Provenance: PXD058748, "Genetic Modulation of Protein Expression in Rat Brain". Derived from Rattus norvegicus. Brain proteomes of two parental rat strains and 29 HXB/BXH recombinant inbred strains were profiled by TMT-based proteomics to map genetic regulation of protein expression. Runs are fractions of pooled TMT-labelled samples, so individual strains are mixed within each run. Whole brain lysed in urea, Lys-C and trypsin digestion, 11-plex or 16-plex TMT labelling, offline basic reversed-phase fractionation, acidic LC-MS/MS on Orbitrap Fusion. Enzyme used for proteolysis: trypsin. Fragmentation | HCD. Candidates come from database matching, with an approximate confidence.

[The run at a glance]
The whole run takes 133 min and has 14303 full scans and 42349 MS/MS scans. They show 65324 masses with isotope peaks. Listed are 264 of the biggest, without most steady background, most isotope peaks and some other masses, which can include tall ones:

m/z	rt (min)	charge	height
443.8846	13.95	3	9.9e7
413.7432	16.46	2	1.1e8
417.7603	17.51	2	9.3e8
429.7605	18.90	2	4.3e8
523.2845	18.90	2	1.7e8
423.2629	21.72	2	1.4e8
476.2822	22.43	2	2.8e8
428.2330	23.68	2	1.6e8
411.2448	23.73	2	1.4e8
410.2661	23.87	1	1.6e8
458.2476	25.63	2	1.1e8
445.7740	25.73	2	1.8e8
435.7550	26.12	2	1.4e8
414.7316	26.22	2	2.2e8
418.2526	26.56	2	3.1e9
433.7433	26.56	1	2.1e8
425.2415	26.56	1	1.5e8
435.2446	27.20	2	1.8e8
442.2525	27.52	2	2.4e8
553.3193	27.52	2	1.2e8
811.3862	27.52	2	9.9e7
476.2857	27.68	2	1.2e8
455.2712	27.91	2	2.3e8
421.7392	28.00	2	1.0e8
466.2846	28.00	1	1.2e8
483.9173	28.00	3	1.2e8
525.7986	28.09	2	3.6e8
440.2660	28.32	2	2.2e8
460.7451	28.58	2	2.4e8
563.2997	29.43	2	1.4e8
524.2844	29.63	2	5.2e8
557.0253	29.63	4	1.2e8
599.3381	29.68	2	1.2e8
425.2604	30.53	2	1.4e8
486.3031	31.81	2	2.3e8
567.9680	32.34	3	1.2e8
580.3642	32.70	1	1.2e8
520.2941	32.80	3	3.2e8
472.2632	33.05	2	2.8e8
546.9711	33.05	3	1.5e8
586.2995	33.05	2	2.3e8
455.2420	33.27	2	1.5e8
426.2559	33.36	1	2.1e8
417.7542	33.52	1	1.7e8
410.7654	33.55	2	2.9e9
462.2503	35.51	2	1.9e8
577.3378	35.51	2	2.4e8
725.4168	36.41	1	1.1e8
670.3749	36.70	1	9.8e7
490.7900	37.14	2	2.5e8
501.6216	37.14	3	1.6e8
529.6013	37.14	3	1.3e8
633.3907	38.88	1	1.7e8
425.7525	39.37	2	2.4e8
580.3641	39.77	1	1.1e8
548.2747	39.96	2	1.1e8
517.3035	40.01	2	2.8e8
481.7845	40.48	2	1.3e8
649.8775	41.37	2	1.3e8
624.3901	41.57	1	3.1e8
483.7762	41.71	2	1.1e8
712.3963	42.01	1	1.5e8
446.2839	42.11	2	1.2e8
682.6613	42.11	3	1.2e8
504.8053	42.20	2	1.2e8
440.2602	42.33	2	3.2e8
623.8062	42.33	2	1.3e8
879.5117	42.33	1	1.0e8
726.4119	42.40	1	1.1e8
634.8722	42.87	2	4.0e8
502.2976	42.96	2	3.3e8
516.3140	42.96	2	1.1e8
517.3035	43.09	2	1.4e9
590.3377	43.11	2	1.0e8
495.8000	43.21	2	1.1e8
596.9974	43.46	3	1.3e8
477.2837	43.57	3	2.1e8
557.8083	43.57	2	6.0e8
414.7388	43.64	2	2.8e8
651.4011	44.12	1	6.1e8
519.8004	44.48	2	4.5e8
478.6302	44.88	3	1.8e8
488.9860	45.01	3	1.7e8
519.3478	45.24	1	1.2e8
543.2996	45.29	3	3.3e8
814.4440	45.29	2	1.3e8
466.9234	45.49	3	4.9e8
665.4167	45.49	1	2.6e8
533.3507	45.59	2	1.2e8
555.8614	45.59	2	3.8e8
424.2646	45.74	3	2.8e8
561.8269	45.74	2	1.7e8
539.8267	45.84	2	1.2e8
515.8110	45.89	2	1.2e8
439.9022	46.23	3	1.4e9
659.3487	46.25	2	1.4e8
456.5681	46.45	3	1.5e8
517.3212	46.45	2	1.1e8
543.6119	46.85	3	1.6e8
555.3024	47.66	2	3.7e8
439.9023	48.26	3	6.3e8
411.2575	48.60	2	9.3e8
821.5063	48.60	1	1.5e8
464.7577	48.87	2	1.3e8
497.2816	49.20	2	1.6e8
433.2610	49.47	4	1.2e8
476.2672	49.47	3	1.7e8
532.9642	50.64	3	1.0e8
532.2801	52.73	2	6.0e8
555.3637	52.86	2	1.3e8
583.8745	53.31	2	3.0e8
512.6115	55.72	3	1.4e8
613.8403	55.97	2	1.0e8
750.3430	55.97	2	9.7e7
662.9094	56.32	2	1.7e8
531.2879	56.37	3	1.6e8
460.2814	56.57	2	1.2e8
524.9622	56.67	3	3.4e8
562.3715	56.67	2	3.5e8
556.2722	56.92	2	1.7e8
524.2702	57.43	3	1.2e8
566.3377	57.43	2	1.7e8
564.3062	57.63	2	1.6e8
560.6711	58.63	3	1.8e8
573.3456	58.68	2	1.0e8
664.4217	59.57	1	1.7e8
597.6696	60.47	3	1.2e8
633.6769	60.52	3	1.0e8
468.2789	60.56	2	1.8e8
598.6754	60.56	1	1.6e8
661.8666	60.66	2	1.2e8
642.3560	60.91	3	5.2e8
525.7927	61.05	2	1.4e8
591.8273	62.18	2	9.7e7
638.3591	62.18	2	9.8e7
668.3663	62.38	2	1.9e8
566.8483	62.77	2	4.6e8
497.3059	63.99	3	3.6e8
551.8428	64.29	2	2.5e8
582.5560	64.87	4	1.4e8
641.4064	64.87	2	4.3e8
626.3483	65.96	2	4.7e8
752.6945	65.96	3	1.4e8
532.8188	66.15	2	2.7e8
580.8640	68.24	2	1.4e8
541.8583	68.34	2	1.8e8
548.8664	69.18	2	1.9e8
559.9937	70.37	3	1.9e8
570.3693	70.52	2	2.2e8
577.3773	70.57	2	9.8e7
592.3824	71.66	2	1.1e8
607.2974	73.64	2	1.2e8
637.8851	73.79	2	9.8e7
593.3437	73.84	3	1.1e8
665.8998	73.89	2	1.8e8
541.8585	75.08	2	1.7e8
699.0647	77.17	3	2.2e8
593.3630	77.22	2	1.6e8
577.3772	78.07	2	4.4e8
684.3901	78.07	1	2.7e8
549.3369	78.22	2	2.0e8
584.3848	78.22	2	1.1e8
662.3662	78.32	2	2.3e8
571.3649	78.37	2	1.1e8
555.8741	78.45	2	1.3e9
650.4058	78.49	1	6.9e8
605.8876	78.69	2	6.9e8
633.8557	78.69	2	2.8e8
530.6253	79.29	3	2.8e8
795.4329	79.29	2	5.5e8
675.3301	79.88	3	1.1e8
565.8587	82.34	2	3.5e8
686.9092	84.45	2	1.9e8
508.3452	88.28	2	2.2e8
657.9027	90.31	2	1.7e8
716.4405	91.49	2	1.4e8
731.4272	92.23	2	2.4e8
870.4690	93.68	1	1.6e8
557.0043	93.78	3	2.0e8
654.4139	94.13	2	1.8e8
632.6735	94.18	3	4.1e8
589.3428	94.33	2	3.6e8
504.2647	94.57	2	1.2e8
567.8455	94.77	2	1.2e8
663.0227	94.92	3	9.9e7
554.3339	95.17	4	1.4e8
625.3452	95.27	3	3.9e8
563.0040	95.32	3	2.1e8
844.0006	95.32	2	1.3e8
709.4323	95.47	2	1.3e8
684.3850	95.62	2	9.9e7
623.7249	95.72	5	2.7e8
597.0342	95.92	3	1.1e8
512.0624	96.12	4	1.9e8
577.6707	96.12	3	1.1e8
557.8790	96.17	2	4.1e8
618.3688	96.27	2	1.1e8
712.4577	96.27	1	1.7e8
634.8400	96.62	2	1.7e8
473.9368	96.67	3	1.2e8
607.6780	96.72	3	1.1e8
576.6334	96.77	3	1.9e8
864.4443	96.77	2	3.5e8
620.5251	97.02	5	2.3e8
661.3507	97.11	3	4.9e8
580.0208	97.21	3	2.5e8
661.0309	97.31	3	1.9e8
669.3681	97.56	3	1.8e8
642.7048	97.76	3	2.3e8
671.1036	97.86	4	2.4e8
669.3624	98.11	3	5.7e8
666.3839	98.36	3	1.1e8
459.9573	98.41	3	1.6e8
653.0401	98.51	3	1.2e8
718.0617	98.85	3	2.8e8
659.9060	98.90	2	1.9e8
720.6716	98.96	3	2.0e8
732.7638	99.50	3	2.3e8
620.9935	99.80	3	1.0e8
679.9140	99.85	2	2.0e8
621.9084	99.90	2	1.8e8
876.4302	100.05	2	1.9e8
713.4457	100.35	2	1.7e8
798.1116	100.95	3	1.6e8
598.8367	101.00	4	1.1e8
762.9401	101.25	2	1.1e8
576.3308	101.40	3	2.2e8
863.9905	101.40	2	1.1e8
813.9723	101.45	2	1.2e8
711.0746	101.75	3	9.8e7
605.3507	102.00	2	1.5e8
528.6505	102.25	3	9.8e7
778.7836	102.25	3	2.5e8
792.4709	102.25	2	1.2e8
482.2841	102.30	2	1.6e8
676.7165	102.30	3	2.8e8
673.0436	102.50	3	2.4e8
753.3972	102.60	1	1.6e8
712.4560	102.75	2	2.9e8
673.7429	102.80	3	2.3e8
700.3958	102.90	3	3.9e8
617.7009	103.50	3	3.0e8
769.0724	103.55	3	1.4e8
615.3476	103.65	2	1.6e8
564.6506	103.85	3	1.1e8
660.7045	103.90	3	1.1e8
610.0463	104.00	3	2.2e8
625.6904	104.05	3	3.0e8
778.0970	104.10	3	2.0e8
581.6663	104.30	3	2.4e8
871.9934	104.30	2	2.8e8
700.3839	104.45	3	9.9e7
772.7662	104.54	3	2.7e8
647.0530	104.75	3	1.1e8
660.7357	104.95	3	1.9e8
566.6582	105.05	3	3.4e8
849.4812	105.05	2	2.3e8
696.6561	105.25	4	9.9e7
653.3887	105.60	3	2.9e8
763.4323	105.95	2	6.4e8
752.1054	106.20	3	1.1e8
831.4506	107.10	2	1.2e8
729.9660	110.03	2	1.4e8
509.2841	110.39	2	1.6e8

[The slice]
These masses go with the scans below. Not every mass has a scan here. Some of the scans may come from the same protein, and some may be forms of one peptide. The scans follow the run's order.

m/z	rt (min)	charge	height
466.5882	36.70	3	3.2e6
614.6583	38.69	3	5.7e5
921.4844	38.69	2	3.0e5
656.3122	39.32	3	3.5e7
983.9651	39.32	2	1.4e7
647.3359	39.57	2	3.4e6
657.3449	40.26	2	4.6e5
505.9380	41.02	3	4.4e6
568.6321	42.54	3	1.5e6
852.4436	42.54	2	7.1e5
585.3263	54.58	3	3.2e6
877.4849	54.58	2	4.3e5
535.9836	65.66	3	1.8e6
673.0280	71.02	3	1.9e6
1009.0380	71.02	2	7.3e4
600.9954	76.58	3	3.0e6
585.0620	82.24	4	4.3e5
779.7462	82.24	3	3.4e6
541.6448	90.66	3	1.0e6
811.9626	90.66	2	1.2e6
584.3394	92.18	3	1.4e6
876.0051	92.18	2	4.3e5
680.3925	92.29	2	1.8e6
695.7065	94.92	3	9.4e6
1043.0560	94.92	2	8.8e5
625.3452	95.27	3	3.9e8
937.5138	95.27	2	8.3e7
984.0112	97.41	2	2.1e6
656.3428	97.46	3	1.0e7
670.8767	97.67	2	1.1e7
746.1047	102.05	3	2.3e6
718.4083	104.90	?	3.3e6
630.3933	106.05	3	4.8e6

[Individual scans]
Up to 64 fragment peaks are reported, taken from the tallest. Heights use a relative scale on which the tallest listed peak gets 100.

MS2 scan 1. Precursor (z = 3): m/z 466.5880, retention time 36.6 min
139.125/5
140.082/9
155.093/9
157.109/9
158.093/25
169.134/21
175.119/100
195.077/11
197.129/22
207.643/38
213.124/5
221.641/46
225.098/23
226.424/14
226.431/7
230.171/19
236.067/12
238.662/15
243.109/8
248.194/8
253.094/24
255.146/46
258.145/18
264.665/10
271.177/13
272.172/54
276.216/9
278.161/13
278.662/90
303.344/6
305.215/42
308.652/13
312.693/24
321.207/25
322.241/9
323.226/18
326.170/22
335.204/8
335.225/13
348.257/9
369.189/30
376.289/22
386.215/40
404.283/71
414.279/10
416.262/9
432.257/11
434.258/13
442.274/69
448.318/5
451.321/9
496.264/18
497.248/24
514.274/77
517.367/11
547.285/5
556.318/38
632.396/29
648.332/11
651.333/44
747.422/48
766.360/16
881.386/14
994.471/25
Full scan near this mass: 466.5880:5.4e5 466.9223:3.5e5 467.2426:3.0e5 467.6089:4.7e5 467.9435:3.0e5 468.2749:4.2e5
Assignments: y1 (175.119); y2 (272.172); y3 (386.215); y4 (514.274); y5 (651.333); y5(2+) (326.170); y6 (766.360); y7 (881.386); y8 (994.471); b1 (404.283); b2 (517.367); b3 (632.396); b4 (747.422); y1-18 (157.109); y1-17 (158.093); y2-17 (255.146); y3-17 (369.189); y4-18 (496.264); y4-17 (497.248); a1 (376.289); int(DH-28) (225.098); int(QN) (243.109); int(DH) (253.094); whole tag (305.215)
Proposed peptides:
- [TMTpro]-VLDDHQNPR (99%)
From: F-box only protein 25 (Fbxo25, Q641X7)

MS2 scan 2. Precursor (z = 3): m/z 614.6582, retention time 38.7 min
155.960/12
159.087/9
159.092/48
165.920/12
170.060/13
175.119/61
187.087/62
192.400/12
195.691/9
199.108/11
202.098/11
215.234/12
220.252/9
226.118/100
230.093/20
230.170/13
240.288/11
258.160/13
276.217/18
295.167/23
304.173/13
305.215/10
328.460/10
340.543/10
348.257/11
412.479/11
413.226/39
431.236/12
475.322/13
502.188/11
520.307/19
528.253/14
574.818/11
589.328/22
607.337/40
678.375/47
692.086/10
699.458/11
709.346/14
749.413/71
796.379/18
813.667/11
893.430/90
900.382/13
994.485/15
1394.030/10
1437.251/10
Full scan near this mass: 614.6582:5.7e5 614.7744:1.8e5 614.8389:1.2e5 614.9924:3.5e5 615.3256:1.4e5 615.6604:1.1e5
Assignments: y1 (175.119); y7 (709.346); y8 (796.379); y9 (893.430); y10 (994.485); b2 (520.307); b3 (607.337); b4 (678.375); b5 (749.413); y4-17(2+) (202.098); b3-18 (589.328); whole tag (305.215)
Proposed peptides:
- [TMTpro]-SQSAAVTPSSTTSSAR (99%)
From: Proteasomal ubiquitin receptor ADRM1 (Adrm1, Q9JMB5)

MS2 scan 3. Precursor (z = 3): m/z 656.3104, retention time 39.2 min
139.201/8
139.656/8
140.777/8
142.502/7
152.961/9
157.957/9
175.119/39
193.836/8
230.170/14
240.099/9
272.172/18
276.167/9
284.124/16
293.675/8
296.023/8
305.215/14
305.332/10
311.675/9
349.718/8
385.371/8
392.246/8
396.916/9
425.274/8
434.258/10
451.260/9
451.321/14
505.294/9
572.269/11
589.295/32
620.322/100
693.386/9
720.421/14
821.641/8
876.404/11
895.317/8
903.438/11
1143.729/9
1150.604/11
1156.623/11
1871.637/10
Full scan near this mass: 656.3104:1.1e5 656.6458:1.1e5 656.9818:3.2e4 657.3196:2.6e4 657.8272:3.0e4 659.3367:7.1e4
Assignments: y1 (175.119); y2 (276.167); y5 (589.295); y8 (876.404); b1 (434.258); b2 (505.294); b3 (620.322); b6 (903.438); y5-17 (572.269); int(ADP) (284.124); whole tag (305.215)
Proposed peptides:
- [TMTpro]-EADPGETSSEAPSETR (99%)
From: 1-phosphatidylinositol 4,5-bisphosphate phosphodiesterase beta-1 (Plcb1, P10687)

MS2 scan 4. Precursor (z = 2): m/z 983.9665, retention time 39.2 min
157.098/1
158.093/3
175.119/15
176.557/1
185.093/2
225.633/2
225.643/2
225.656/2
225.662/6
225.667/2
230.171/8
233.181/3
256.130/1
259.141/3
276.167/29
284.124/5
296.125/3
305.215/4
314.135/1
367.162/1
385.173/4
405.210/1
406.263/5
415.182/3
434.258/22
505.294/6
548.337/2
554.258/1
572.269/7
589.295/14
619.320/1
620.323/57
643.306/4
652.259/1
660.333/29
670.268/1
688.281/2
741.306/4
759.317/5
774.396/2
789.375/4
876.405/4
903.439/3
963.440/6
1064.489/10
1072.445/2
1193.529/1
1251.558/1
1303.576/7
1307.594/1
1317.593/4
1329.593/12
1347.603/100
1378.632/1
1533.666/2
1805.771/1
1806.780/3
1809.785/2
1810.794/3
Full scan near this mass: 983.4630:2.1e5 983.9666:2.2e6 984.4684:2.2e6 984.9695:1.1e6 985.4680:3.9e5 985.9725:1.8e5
Same neutral mass as scan 3, in a different charge state and at about the same time. The peaks in common include scan 3's b1, b2, b3, b6, y1, y2, y5 and y8.
Assignments: y1 (175.119); y2 (276.167); y3 (405.210); y5 (589.295); y6 (660.333); y7 (789.375); y8 (876.405); y9 (963.440); y10 (1064.489); y11 (1193.529); y13 (1347.603); y15 (1533.666); b1 (434.258); b2 (505.294); b3 (620.323); b5 (774.396); b6 (903.439); b10 (1307.594); b11 (1378.632); y1-17 (158.093); y2-17 (259.141); y5-17 (572.269); y6-17 (643.306); y13-18 (1329.593); a1 (406.263); int(PS-28) (157.098); int(PS) (185.093); int(APS) (256.130); int(ADP) (284.124); int(PSE-18) (296.125); int(PSE) (314.135); int(PGET) (385.173); int(PSET) (415.182); whole tag (305.215)
Proposed peptides:
- [TMTpro]-EADPGETSSEAPSETR (99%)
From: 1-phosphatidylinositol 4,5-bisphosphate phosphodiesterase beta-1 (Plcb1, P10687)

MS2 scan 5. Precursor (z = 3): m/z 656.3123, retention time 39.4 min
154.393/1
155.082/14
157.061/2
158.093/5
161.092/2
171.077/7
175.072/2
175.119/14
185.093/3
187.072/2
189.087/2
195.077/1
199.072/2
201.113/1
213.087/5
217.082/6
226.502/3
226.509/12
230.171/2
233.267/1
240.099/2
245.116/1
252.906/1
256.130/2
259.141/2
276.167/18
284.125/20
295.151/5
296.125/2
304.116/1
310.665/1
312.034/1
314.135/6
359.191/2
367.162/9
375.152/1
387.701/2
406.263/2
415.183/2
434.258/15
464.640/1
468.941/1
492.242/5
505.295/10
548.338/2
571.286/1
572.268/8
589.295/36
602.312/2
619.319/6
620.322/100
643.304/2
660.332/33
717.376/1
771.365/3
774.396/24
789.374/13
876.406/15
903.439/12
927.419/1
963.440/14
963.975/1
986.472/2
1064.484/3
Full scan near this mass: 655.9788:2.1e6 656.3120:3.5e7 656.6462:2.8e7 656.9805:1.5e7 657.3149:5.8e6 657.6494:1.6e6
The same neutral mass as scan 4, in a different charge state and at about the same time. Recurring here: scan 4's y1, y2, y5, y6, y7, y8, y9 and y10.
Assignments: y1 (175.119); y2 (276.167); y4 (492.242); y5 (589.295); y5(2+) (295.151); y6 (660.332); y7 (789.374); y8 (876.406); y9 (963.440); y10 (1064.484); b1 (434.258); b2 (505.295); b3 (620.322); b4 (717.376); b5 (774.396); b6 (903.439); y1-17 (158.093); y2-17 (259.141); y5-18 (571.286); y5-17 (572.268); y6-17 (643.304); y7-18 (771.365); b3-18 (602.312); b7-18 (986.472); a1 (406.263); int(PG) (155.082); int(SS-18) (157.061); int(TS-28) (161.092); int(TS-18) (171.077); int(SS) (175.072); int(PS) (185.093); int(AD) (187.072); int(TS) (189.087); int(SE-18) (199.072); int(DP) (213.087); int(SE) (217.082); int(APS) (256.130); int(ADP) (284.125); int(PSE-18) (296.125); int(SSE) (304.116); int(PSE) (314.135); int(GETS) (375.152); int(PSET) (415.183)
Proposed peptides:
- [TMTpro]-EADPGETSSEAPSETR (99%)
From: 1-phosphatidylinositol 4,5-bisphosphate phosphodiesterase beta-1 (Plcb1, P10687)

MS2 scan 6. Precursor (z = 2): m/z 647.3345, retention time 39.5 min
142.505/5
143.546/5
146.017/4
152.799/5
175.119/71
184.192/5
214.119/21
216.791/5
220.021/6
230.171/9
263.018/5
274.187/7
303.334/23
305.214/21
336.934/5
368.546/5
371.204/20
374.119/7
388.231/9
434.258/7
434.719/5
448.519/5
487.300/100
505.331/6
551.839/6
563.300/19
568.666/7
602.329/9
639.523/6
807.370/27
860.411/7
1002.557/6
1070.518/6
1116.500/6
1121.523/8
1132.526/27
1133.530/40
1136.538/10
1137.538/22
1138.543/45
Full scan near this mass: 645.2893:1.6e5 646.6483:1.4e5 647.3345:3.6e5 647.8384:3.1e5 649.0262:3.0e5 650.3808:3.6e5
Assignments: y1 (175.119); y2 (274.187); y3 (388.231); y4 (487.300); y5 (602.329); y7 (860.411); b1 (434.258); b2 (563.300); b4 (807.370); y3-17 (371.204); int(VN) (214.119); int(EED) (374.119); whole tag (305.214)
Proposed peptides:
- [TMTpro]-EEEDVNVR (99%)
From: Rho guanine nucleotide exchange factor 12 (Arhgef12, Q5BMA6)

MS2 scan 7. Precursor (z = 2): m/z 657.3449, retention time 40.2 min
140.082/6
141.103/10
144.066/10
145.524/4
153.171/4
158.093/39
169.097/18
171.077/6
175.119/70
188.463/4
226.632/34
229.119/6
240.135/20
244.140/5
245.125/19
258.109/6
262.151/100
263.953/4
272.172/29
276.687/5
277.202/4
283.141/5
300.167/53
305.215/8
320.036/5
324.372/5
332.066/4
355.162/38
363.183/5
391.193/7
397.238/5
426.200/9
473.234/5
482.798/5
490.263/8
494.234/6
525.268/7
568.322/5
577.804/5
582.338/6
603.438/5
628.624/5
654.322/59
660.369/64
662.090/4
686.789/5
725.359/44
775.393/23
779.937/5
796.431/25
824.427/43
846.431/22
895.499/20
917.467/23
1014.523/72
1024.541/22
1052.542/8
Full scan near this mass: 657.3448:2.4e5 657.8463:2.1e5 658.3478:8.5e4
Assignments: y1 (175.119); y2 (262.151); y3 (391.193); y4 (490.263); y6 (660.369); y7 (775.393); y8 (846.431); y9 (917.467); y10 (1014.523); b1 (144.066); b2 (300.167); b6 (654.322); b7 (725.359); b7(2+) (363.183); b8 (824.427); b10 (1052.542); y1-17 (158.093); y2-18 (244.140); y2-17 (245.125); y4-17 (473.234); b2-17 (283.141); a2 (272.172); a8 (796.431); a10 (1024.541); int(PA-28) (141.103); int(PA) (169.097); int(VE) (229.119); int(PAA) (240.135); int(AAD) (258.109); int(PAAD) (355.162); int(PAADA) (426.200); int(PAADAV) (525.268)
Proposed peptides:
- [Acetyl]-TRPAADAVVESR (99%)
From: tRNA endonuclease ANKZF1 (Ankzf1, A6JVY8)

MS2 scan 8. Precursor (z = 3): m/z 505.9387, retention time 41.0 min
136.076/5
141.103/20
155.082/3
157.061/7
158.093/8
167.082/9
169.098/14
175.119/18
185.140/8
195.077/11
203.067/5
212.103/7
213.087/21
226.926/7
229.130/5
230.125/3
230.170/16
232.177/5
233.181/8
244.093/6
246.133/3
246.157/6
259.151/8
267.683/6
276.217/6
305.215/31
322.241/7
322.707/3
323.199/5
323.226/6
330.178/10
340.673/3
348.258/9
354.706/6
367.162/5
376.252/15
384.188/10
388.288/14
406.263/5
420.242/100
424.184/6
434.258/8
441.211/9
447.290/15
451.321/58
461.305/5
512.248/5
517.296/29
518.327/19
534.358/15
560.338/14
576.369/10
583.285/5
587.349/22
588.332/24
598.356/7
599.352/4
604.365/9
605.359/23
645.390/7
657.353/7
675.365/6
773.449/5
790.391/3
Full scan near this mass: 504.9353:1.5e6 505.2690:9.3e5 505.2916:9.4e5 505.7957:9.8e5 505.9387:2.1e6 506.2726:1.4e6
Assignments: y1 (451.321); y2 (598.356); b1 (420.242); b2 (517.296); b3 (588.332); b4 (675.365); b5 (790.391); y2-64 (534.358); b4-18 (657.353); a3 (560.338); whole tag (305.215)
Proposed peptides:
- [TMTpro]-DPASDQM[Oxidation]K[TMTpro] (99%)
From: Catalase (Cat, P04762)

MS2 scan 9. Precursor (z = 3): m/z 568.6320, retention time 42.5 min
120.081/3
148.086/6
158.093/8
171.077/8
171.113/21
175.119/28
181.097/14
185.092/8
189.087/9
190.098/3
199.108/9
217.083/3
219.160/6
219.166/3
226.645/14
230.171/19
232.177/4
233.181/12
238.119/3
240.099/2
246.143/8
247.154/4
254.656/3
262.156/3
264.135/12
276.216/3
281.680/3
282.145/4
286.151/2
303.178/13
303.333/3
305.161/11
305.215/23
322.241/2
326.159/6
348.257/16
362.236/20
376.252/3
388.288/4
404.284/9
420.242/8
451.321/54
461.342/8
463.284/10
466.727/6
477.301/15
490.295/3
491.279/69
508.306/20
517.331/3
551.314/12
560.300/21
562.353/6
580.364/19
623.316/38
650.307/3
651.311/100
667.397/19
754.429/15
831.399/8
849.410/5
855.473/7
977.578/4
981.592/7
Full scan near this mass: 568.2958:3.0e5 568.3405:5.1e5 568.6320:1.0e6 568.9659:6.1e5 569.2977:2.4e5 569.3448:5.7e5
Assignments: y1 (451.321); y2 (580.364); y3 (667.397); y4 (754.429); y5 (855.473); b1 (362.236); b2 (491.279); b3 (651.311); b5 (849.410); y2-18 (562.353); y2-18(2+) (281.680); b5-18 (831.399); a2 (463.284); a3 (623.316); int(TS-18) (171.077); int(PT-28) (171.113); int(PT-18) (181.097); int(TS) (189.087); int(PT) (199.108); int(SE) (217.083); whole tag (305.215)
Proposed peptides:
- [TMTpro]-GEC[Carbamidomethyl]PTTSSEK[TMTpro] (99%)
From: Opioid growth factor receptor-like 1 (Ogfrl1, F1M9G3)

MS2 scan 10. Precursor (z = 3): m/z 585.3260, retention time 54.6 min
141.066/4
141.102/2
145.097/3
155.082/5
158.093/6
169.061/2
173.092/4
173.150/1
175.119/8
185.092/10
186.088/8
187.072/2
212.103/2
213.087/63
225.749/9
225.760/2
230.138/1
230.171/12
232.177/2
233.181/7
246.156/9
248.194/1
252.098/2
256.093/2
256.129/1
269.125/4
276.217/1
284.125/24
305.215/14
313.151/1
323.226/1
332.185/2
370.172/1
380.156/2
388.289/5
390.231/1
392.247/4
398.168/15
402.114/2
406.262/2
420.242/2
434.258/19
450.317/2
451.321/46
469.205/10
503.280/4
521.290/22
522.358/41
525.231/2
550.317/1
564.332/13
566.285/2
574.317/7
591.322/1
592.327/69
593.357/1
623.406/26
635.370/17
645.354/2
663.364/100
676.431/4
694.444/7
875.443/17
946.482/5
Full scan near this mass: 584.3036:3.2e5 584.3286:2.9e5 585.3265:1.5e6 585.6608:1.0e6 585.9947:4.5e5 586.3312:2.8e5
Assignments: y1 (451.321); y2 (522.358); y3 (623.406); y4 (694.444); b1 (434.258); b2 (521.290); b3 (592.327); b4 (663.364); b6 (875.443); b7 (946.482); y4-18 (676.431); b2-18 (503.280); b3-18 (574.317); b4-18 (645.354); a1 (406.262); a3 (564.332); a4 (635.370); int(AT-28) (145.097); int(AT-18) (155.082); int(AN-28) (158.093); int(AT) (173.092); int(PD-28) (185.092); int(AN) (186.088); int(DA) (187.072); int(PD) (213.087); int(APD) (284.125); int(PDAN) (398.168); int(PDANA) (469.205); whole tag (305.215)
Proposed peptides:
- [TMTpro]-ESAAPDANATAK[TMTpro] (99%)
From: GPRIN family member 3 (Gprin3, A0ABK0LZG4)

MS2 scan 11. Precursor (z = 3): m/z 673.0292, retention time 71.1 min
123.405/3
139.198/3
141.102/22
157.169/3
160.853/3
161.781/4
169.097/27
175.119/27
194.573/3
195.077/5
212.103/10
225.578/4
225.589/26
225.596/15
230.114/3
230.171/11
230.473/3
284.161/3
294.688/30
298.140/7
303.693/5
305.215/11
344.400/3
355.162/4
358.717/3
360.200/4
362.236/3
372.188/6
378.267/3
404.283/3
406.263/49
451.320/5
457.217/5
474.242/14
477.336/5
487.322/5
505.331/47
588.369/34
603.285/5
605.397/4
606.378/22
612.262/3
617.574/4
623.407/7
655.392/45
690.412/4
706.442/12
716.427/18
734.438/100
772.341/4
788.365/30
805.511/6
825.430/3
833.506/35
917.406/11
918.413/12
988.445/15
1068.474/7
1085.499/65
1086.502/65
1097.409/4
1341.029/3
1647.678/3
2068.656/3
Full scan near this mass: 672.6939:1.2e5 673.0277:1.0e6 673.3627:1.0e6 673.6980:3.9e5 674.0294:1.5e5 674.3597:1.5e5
Assignments: y1 (175.119); y3 (360.200); y4 (474.242); y5 (603.285); y7 (788.365); y8 (917.406); y9 (988.445); y10 (1085.499); b1 (406.263); b2 (505.331); b3 (606.378); b4 (734.438); b5 (833.506); y4-17 (457.217); y10-17 (1068.474); b2-18 (487.322); b3-18 (588.369); b4-18 (716.427); a1 (378.267); a2 (477.336); a4 (706.442); a5 (805.511); int(PA-28) (141.102); int(PA) (169.097); int(TQ-18) (212.103); int(TQ) (230.114); int(PAE) (298.140); int(PAEG) (355.162); int(PAEGQE) (612.262); whole tag (305.215); y8 13C (918.413); y10 13C (1086.502)
Proposed peptides:
- [TMTpro]-TVTQVVPAEGQENGQR (99%)
From: Apoptotic chromatin condensation inducer in the nucleus (Acin1, E9PST5)

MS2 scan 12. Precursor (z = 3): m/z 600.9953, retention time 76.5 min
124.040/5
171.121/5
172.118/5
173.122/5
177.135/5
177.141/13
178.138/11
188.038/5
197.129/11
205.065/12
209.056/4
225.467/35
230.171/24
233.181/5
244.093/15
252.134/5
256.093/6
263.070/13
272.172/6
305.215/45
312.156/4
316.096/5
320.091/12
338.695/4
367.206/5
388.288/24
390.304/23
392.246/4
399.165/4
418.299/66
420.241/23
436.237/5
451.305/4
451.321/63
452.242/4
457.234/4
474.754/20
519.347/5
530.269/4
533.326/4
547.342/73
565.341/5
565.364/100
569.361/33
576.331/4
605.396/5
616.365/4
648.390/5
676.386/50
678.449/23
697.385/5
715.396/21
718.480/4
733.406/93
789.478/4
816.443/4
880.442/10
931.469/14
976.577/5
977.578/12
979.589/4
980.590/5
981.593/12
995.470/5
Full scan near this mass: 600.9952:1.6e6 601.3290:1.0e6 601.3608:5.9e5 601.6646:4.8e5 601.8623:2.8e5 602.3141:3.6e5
Assignments: y1 (451.321); y2 (565.364); y3 (678.449); b1 (418.299); b2 (547.342); b3 (676.386); b4 (733.406); b5 (880.442); b6 (995.470); y4-17 (789.478); b4-18 (715.396); b5-64 (816.443); b6-64 (931.469); a1 (390.304); a2 (519.347); a3 (648.390); int(GM[Oxidation]) (205.065); int(DQ) (244.093); int(M[Oxidation]D) (263.070); int(GM[Oxidation]D) (320.091); whole tag (305.215)
Proposed peptides:
- [TMTpro]-IEEGM[Oxidation]DQINK[TMTpro] (99%)
From: Synaptosomal-associated protein 25 (Snap25, P60881) (or a close relative)

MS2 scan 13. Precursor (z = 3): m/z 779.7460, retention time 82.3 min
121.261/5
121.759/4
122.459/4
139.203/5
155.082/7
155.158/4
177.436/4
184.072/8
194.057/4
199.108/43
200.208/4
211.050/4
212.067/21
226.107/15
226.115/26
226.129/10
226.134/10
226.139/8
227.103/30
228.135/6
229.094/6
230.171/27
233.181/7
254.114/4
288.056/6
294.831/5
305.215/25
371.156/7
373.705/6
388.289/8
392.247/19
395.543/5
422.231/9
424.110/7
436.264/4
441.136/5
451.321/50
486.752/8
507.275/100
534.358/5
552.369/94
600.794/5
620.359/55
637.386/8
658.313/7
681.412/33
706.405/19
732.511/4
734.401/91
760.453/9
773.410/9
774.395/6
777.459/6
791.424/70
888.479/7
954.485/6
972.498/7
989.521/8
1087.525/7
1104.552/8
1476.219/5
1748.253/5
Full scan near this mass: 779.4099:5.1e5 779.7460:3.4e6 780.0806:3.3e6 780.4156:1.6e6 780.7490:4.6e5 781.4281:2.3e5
Assignments: y1 (451.321); y2 (552.369); y3 (681.412); b1 (392.247); b2 (507.275); b3 (620.359); b4 (734.401); b5 (791.424); b6 (888.479); b7 (989.521); b8 (1104.552); y2-18 (534.358); y4-18 (760.453); b5-18 (773.410); b5-17 (774.395); b7-17 (972.498); b8-17 (1087.525); a4 (706.405); int(GP) (155.082); int(PT) (199.108); int(PE) (227.103); int(LN) (228.135); int(NN) (229.094); int(GPTD) (371.156); whole tag (305.215)
Proposed peptides:
- [TMTpro]-SDLNGPTDNNNIPETK[TMTpro] (99%)
From: Amyloid-beta A4 precursor protein-binding family A member 2 (Apba2, O35431)

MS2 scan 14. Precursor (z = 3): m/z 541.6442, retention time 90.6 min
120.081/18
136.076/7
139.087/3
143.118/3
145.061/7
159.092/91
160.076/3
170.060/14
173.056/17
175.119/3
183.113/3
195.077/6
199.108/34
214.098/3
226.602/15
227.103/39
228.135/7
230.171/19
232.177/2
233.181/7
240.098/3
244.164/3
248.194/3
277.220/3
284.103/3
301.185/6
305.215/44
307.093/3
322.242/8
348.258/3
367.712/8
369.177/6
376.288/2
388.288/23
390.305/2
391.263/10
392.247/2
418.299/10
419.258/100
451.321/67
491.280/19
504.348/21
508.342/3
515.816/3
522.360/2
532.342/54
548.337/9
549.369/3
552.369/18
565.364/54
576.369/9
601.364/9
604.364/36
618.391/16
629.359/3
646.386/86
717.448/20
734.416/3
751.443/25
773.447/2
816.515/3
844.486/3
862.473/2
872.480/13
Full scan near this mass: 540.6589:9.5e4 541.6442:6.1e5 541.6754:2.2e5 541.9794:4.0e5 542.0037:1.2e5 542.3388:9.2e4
Assignments: y1 (451.321); y2 (565.364); y3 (751.443); b1 (419.258); b2 (532.342); b3 (646.386); b5 (872.480); y2-17 (548.337); y3-17 (734.416); y3-17(2+) (367.712); y4-18 (862.473); b3-17 (629.359); a1 (391.263); a2 (504.348); a3 (618.391); a5 (844.486); int(PE-28) (199.108); int(PE) (227.103); int(LN) (228.135); imm. W (159.092); whole tag (305.215)
Proposed peptides:
- [TMTpro]-NLNPEWNK[TMTpro] (98%)
From: Multiple C2 and transmembrane domain-containing protein 1 (Mctp1, D4ABL6)

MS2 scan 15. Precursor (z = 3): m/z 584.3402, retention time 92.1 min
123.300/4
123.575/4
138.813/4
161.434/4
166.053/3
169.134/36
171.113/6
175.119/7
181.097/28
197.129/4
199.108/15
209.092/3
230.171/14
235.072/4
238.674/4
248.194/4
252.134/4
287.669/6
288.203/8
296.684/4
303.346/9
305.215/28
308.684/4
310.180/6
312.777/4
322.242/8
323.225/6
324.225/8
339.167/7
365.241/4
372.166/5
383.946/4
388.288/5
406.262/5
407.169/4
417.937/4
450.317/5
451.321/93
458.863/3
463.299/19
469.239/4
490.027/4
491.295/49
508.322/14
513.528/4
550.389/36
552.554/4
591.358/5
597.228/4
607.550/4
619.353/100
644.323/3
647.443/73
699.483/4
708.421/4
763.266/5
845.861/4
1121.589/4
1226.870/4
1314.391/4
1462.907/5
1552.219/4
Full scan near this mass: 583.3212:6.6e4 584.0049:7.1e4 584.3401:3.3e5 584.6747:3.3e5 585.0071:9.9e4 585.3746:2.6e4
Assignments: y1 (451.321); y2 (550.389); y3 (647.443); y3(2+) (324.225); b1 (491.295); b2 (619.353); a1 (463.299); a2 (591.358); int(PV-28) (169.134); int(PT-28) (171.113); int(PT-18) (181.097); int(PV) (197.129); int(PT) (199.108); whole tag (305.215)
Proposed peptides:
- [TMTpro]-WQPTASEPVK[TMTpro] (90%)
From: Cytokine-like nuclear factor N-PAC (Glyr1, Q5RKH0)

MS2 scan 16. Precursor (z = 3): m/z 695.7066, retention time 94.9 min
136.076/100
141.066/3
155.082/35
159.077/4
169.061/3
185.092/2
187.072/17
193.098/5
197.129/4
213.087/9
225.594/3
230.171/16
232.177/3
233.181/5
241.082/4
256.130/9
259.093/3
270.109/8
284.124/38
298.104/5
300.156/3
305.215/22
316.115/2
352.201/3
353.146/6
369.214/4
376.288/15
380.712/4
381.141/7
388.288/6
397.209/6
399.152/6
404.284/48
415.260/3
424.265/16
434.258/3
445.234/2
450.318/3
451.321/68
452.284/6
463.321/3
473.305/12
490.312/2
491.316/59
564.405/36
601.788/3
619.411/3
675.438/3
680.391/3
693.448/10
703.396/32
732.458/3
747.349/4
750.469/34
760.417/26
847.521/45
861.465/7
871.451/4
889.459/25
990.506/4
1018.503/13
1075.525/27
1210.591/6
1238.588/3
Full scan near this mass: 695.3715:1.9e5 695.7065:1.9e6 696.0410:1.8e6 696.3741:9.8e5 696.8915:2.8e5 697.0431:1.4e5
Assignments: y1 (451.321); y2 (564.405); y3 (693.448); y4 (750.469); y5 (847.521); y5(2+) (424.265); b1 (404.284); b2 (491.316); b4 (703.396); b5 (760.417); b6 (889.459); b7 (1018.503); b8 (1075.525); b9 (1238.588); y3-18 (675.438); y4-18 (732.458); y5-18(2+) (415.260); b2-18 (473.305); b6-18 (871.451); a1 (376.288); a2 (463.321); a6 (861.465); a7 (990.506); a9 (1210.591); int(PG) (155.082); int(GE-28) (159.077); int(GE-18) (169.061); int(SP) (185.092); int(GE) (187.072); int(PD) (213.087); int(EE-18) (241.082); int(EE) (259.093); int(PDG) (270.109); int(PGE) (284.124); int(GEE-18) (298.104); int(GEL) (300.156); int(GEE) (316.115); int(PGEL) (397.209); int(PDGE) (399.152); imm. Y (136.076); whole tag (305.215)
Proposed peptides:
- [TMTpro]-VSPDGEEGYPGELK[TMTpro] (99%)
From: Galactose mutarotase (Galm, Q66HG4)

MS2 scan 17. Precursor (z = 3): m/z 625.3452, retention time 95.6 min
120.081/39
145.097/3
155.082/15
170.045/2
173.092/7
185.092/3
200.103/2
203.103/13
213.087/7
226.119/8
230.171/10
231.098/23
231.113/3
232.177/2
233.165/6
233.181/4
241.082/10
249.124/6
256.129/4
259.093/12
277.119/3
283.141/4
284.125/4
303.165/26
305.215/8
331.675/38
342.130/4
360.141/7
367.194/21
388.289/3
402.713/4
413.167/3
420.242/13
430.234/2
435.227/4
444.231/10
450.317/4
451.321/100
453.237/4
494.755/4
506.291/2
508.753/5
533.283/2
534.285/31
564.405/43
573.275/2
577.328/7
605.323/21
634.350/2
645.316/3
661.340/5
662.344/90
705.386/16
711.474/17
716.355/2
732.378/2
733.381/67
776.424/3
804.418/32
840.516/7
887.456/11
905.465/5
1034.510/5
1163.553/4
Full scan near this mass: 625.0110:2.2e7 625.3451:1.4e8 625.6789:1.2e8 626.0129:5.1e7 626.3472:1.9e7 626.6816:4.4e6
Assignments: y1 (451.321); y2 (564.405); y3 (711.474); y4 (840.516); b1 (420.242); b2 (534.285); b3 (605.323); b4 (662.344); b5 (733.381); b6 (804.418); b7 (905.465); b8 (1034.510); b9 (1163.553); b4-17 (645.316); b5-17 (716.355); b7-18 (887.456); a2 (506.291); a3 (577.328); a4 (634.350); a5 (705.386); a6 (776.424); int(AT-28) (145.097); int(AT-18) (155.082); int(AT) (173.092); int(AGA) (200.103); int(TE-28) (203.103); int(TE-18) (213.087); int(TE) (231.098); int(EE-18) (241.082); int(EF-28) (249.124); int(EE) (259.093); int(EF) (277.119); int(TEE-18) (342.130); int(TEE) (360.141); imm. F (120.081); whole tag (305.215)
Proposed peptides:
- [TMTpro]-DNAGAATEEFIK[TMTpro] (99%)
From: Fructose-bisphosphate aldolase C (Aldoc, P09117)

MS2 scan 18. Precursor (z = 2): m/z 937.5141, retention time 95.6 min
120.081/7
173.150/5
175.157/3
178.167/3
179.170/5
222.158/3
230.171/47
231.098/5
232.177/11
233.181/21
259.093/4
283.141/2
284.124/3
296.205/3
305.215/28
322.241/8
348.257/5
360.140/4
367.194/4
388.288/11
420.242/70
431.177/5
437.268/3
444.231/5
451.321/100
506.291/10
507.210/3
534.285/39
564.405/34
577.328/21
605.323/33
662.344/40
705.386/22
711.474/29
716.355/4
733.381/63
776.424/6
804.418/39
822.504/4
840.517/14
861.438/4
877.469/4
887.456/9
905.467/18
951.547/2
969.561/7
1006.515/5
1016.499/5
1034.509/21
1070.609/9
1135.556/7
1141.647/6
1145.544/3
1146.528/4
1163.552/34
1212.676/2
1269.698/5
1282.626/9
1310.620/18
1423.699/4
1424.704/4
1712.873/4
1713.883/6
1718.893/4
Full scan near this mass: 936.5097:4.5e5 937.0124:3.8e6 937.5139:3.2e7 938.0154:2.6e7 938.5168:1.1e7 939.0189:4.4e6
The same neutral mass as scan 17, at another charge and at about the same time. The peaks in common include that scan's b6, b7, b8, b9, y1, y2, y3 and y4.
Assignments: y1 (451.321); y2 (564.405); y3 (711.474); y4 (840.517); y5 (969.561); y6 (1070.609); y7 (1141.647); y8 (1212.676); y9 (1269.698); b1 (420.242); b2 (534.285); b3 (605.323); b4 (662.344); b5 (733.381); b6 (804.418); b7 (905.467); b8 (1034.509); b9 (1163.552); b10 (1310.620); b11 (1423.699); y4-18 (822.504); y5-18 (951.547); b5-17 (716.355); b7-18 (887.456); b8-18 (1016.499); b9-18 (1145.544); b9-17 (1146.528); a2 (506.291); a3 (577.328); a5 (705.386); a6 (776.424); a7 (877.469); a8 (1006.515); a9 (1135.556); a10 (1282.626); int(TE) (231.098); int(EE) (259.093); int(TEE) (360.140); int(ATEE) (431.177); int(TEEF) (507.210); imm. F (120.081); whole tag (305.215); b11 13C (1424.704)
Proposed peptides:
- [TMTpro]-DNAGAATEEFIK[TMTpro] (99%)
From: Fructose-bisphosphate aldolase C (Aldoc, P09117)

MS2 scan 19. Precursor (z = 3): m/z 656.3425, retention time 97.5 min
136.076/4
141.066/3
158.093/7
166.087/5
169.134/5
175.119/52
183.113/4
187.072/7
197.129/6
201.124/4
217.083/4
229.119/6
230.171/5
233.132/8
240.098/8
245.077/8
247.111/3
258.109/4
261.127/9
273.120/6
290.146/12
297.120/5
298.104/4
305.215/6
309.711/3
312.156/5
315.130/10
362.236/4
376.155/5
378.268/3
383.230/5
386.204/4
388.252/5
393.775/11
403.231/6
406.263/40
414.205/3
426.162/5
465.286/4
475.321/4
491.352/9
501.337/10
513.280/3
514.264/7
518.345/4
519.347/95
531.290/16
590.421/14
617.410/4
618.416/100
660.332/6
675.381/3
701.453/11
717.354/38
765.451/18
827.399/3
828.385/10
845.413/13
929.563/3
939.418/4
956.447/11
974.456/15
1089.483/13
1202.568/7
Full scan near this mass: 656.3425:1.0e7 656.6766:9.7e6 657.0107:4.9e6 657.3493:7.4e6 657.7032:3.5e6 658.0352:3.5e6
Assignments: y1 (175.119); y2 (290.146); y3 (403.231); y4 (531.290); y5 (660.332); y6 (717.354); y7 (845.413); y8 (974.456); y9 (1089.483); y10 (1202.568); b1 (406.263); b2 (519.347); b3 (618.416); b4 (765.451); y1-17 (158.093); y2-17 (273.120); y3-17 (386.204); y4-18 (513.280); y4-17 (514.264); y7-18 (827.399); y7-17 (828.385); y7-18(2+) (414.205); y8-18 (956.447); b2-18 (501.337); b4-64 (701.453); b6-64 (929.563); a1 (378.268); a2 (491.352); a3 (590.421); int(GE) (187.072); int(LD-28) (201.124); int(DE-28) (217.083); int(LD) (229.119); int(M[Oxidation]L-28) (233.132); int(EQ-18) (240.098); int(DE) (245.077); int(VM[Oxidation]) (247.111); int(EQ) (258.109); int(M[Oxidation]L) (261.127); int(EQG-18) (297.120); int(EQG) (315.130); int(M[Oxidation]LD) (376.155); whole tag (305.215)
Proposed peptides:
- [TMTpro]-TLVM[Oxidation]LDEQGEQLDR (99%)
From: a variant or close relative of Synaptosomal-associated protein 25 (Snap25, P60881)

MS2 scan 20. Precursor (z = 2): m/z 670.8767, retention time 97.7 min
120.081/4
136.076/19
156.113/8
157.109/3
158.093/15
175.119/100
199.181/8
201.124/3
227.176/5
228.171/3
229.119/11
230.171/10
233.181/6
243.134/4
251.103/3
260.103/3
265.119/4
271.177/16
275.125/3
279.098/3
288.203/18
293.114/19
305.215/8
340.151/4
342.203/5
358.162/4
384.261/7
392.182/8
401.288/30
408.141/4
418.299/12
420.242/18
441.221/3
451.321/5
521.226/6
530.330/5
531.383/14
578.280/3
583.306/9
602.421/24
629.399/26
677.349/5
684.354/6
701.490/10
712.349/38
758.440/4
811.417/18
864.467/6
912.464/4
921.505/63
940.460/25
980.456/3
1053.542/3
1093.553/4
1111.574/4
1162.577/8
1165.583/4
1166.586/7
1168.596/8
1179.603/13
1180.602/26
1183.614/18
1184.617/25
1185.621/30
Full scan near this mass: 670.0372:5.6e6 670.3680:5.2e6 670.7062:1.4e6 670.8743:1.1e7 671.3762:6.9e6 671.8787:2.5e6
Assignments: y1 (175.119); y2 (288.203); y3 (401.288); y4 (530.330); y5 (629.399); y6 (758.440); y7 (921.505); b1 (420.242); b2 (583.306); b3 (712.349); b4 (811.417); b5 (940.460); b6 (1053.542); y1-18 (157.109); y1-17 (158.093); y2-17 (271.177); y3-17 (384.261); a3 (684.354); a5 (912.464); int(LL-28) (199.181); int(EV-28) (201.124); int(LL) (227.176); int(EV) (229.119); int(EL) (243.134); int(YE-28) (265.119); int(YE) (293.114); int(EVE-18) (340.151); int(VEL) (342.203); int(EVE) (358.162); int(YEV) (392.182); int(YEVE) (521.226); imm. Y (136.076); whole tag (305.215)
Proposed peptides:
- [TMTpro]-DYEVELLR (99%)
From: Nucleolar transcription factor 1 (Ubtf, P25977)

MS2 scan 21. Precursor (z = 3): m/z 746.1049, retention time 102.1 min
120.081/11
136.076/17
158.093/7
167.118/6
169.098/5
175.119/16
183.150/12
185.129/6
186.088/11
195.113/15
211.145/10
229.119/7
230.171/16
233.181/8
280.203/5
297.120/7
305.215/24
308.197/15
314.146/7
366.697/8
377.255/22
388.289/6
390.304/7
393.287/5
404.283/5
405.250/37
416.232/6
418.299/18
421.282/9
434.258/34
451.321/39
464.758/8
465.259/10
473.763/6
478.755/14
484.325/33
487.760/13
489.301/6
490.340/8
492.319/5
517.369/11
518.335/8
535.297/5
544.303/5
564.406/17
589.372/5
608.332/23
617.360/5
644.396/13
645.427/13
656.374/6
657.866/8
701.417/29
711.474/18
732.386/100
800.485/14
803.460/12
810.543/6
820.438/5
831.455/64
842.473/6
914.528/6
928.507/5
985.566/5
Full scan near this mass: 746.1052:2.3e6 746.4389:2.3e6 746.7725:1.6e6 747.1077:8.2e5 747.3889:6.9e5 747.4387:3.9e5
Assignments: y1 (451.321); y2 (564.406); y3 (711.474); y4 (810.543); b1 (434.258); b3 (644.396); b4 (701.417); b5 (800.485); b6 (914.528); b7 (985.566); int(NAQ) (314.146); imm. F (120.081); whole tag (305.215)
Proposed peptides:
- [TMTpro]-EPLGVNAQGQQVFLK[TMTpro] (99%)
From: Cytoplasmic aconitate hydratase (Aco1, Q63270)

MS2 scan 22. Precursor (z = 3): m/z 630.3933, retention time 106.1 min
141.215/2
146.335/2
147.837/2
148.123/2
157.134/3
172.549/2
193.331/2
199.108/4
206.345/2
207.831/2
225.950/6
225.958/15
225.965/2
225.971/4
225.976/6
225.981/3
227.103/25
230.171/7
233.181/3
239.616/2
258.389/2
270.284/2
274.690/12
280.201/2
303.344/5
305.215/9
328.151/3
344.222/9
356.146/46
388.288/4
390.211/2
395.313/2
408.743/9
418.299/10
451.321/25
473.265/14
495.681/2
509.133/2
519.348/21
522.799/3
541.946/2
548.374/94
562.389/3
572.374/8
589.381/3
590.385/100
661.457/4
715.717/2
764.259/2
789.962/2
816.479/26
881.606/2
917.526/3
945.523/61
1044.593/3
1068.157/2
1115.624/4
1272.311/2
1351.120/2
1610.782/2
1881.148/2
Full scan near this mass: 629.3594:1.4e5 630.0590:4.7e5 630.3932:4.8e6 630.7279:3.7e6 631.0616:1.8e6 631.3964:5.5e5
Assignments: y1 (451.321); y2 (548.374); y2(2+) (274.690); y3 (661.457); b1 (418.299); b2 (519.348); b3 (590.385); b5 (816.479); b6 (945.523); b7 (1044.593); b8 (1115.624); b3-18 (572.374); a3 (562.389); a6 (917.526); int(PE-28) (199.108); int(PE) (227.103); int(PEE) (356.146); whole tag (305.215)
Proposed peptides:
- [TMTpro]-LTAPEEVALLPK[TMTpro] (99%)
From: 5-formyltetrahydrofolate cyclo-ligase (Mthfs, A0ABK0LXC0)

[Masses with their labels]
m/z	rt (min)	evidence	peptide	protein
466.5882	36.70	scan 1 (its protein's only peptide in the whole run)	[TMTpro]-VLDDHQNPR	Fbxo25 (rests on one peptide)
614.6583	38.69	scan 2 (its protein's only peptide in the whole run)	[TMTpro]-SQSAAVTPSSTTSSAR	Adrm1 (rests on one peptide)
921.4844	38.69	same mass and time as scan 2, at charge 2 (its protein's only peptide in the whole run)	[TMTpro]-SQSAAVTPSSTTSSAR	Adrm1 (rests on one peptide)
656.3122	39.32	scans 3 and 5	[TMTpro]-EADPGETSSEAPSETR	Plcb1
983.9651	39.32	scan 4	[TMTpro]-EADPGETSSEAPSETR	Plcb1
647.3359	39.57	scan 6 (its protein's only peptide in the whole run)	[TMTpro]-EEEDVNVR	Arhgef12 (rests on one peptide)
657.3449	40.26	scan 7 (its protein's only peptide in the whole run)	[Acetyl]-TRPAADAVVESR	Ankzf1 (rests on one peptide)
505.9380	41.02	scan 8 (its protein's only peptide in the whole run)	[TMTpro]-DPASDQM[Oxidation]K[TMTpro]	Cat (rests on one peptide)
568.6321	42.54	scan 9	[TMTpro]-GEC[Carbamidomethyl]PTTSSEK[TMTpro]	Ogfrl1
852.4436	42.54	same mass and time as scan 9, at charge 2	[TMTpro]-GEC[Carbamidomethyl]PTTSSEK[TMTpro]	Ogfrl1
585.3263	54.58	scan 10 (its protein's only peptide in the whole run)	[TMTpro]-ESAAPDANATAK[TMTpro]	Gprin3 (rests on one peptide)
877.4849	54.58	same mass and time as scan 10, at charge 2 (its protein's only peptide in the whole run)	[TMTpro]-ESAAPDANATAK[TMTpro]	Gprin3 (rests on one peptide)
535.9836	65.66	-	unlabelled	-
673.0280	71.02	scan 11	[TMTpro]-TVTQVVPAEGQENGQR	Acin1
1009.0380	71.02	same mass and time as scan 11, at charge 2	[TMTpro]-TVTQVVPAEGQENGQR	Acin1
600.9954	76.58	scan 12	[TMTpro]-IEEGM[Oxidation]DQINK[TMTpro]	Snap25 (or a close relative)
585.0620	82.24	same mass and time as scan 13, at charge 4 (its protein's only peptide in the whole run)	[TMTpro]-SDLNGPTDNNNIPETK[TMTpro]	Apba2 (rests on one peptide)
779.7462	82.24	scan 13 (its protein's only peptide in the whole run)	[TMTpro]-SDLNGPTDNNNIPETK[TMTpro]	Apba2 (rests on one peptide)
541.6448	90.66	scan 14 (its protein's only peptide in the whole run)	[TMTpro]-NLNPEWNK[TMTpro]	Mctp1 (rests on one peptide)
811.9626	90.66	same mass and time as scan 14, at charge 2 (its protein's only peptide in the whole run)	[TMTpro]-NLNPEWNK[TMTpro]	Mctp1 (rests on one peptide)
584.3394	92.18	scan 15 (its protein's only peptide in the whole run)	[TMTpro]-WQPTASEPVK[TMTpro]	Glyr1 (rests on one peptide)
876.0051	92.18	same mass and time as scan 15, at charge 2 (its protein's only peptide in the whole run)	[TMTpro]-WQPTASEPVK[TMTpro]	Glyr1 (rests on one peptide)
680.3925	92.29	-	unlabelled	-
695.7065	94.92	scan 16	[TMTpro]-VSPDGEEGYPGELK[TMTpro]	Galm
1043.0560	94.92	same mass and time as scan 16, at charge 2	[TMTpro]-VSPDGEEGYPGELK[TMTpro]	Galm
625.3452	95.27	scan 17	[TMTpro]-DNAGAATEEFIK[TMTpro]	Aldoc
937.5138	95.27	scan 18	[TMTpro]-DNAGAATEEFIK[TMTpro]	Aldoc
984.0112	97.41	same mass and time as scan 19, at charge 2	[TMTpro]-TLVM[Oxidation]LDEQGEQLDR	a variant or close relative of Snap25
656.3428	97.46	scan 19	[TMTpro]-TLVM[Oxidation]LDEQGEQLDR	a variant or close relative of Snap25
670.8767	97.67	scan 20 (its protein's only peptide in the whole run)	[TMTpro]-DYEVELLR	Ubtf (rests on one peptide)
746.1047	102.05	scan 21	[TMTpro]-EPLGVNAQGQQVFLK[TMTpro]	Aco1
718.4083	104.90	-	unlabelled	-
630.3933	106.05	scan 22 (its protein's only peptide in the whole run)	[TMTpro]-LTAPEEVALLPK[TMTpro]	Mthfs (rests on one peptide)

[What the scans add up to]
- Scans 12 and 19: 2 peptides of Synaptosomal-associated protein 25 (Snap25, P60881) or of its close relatives.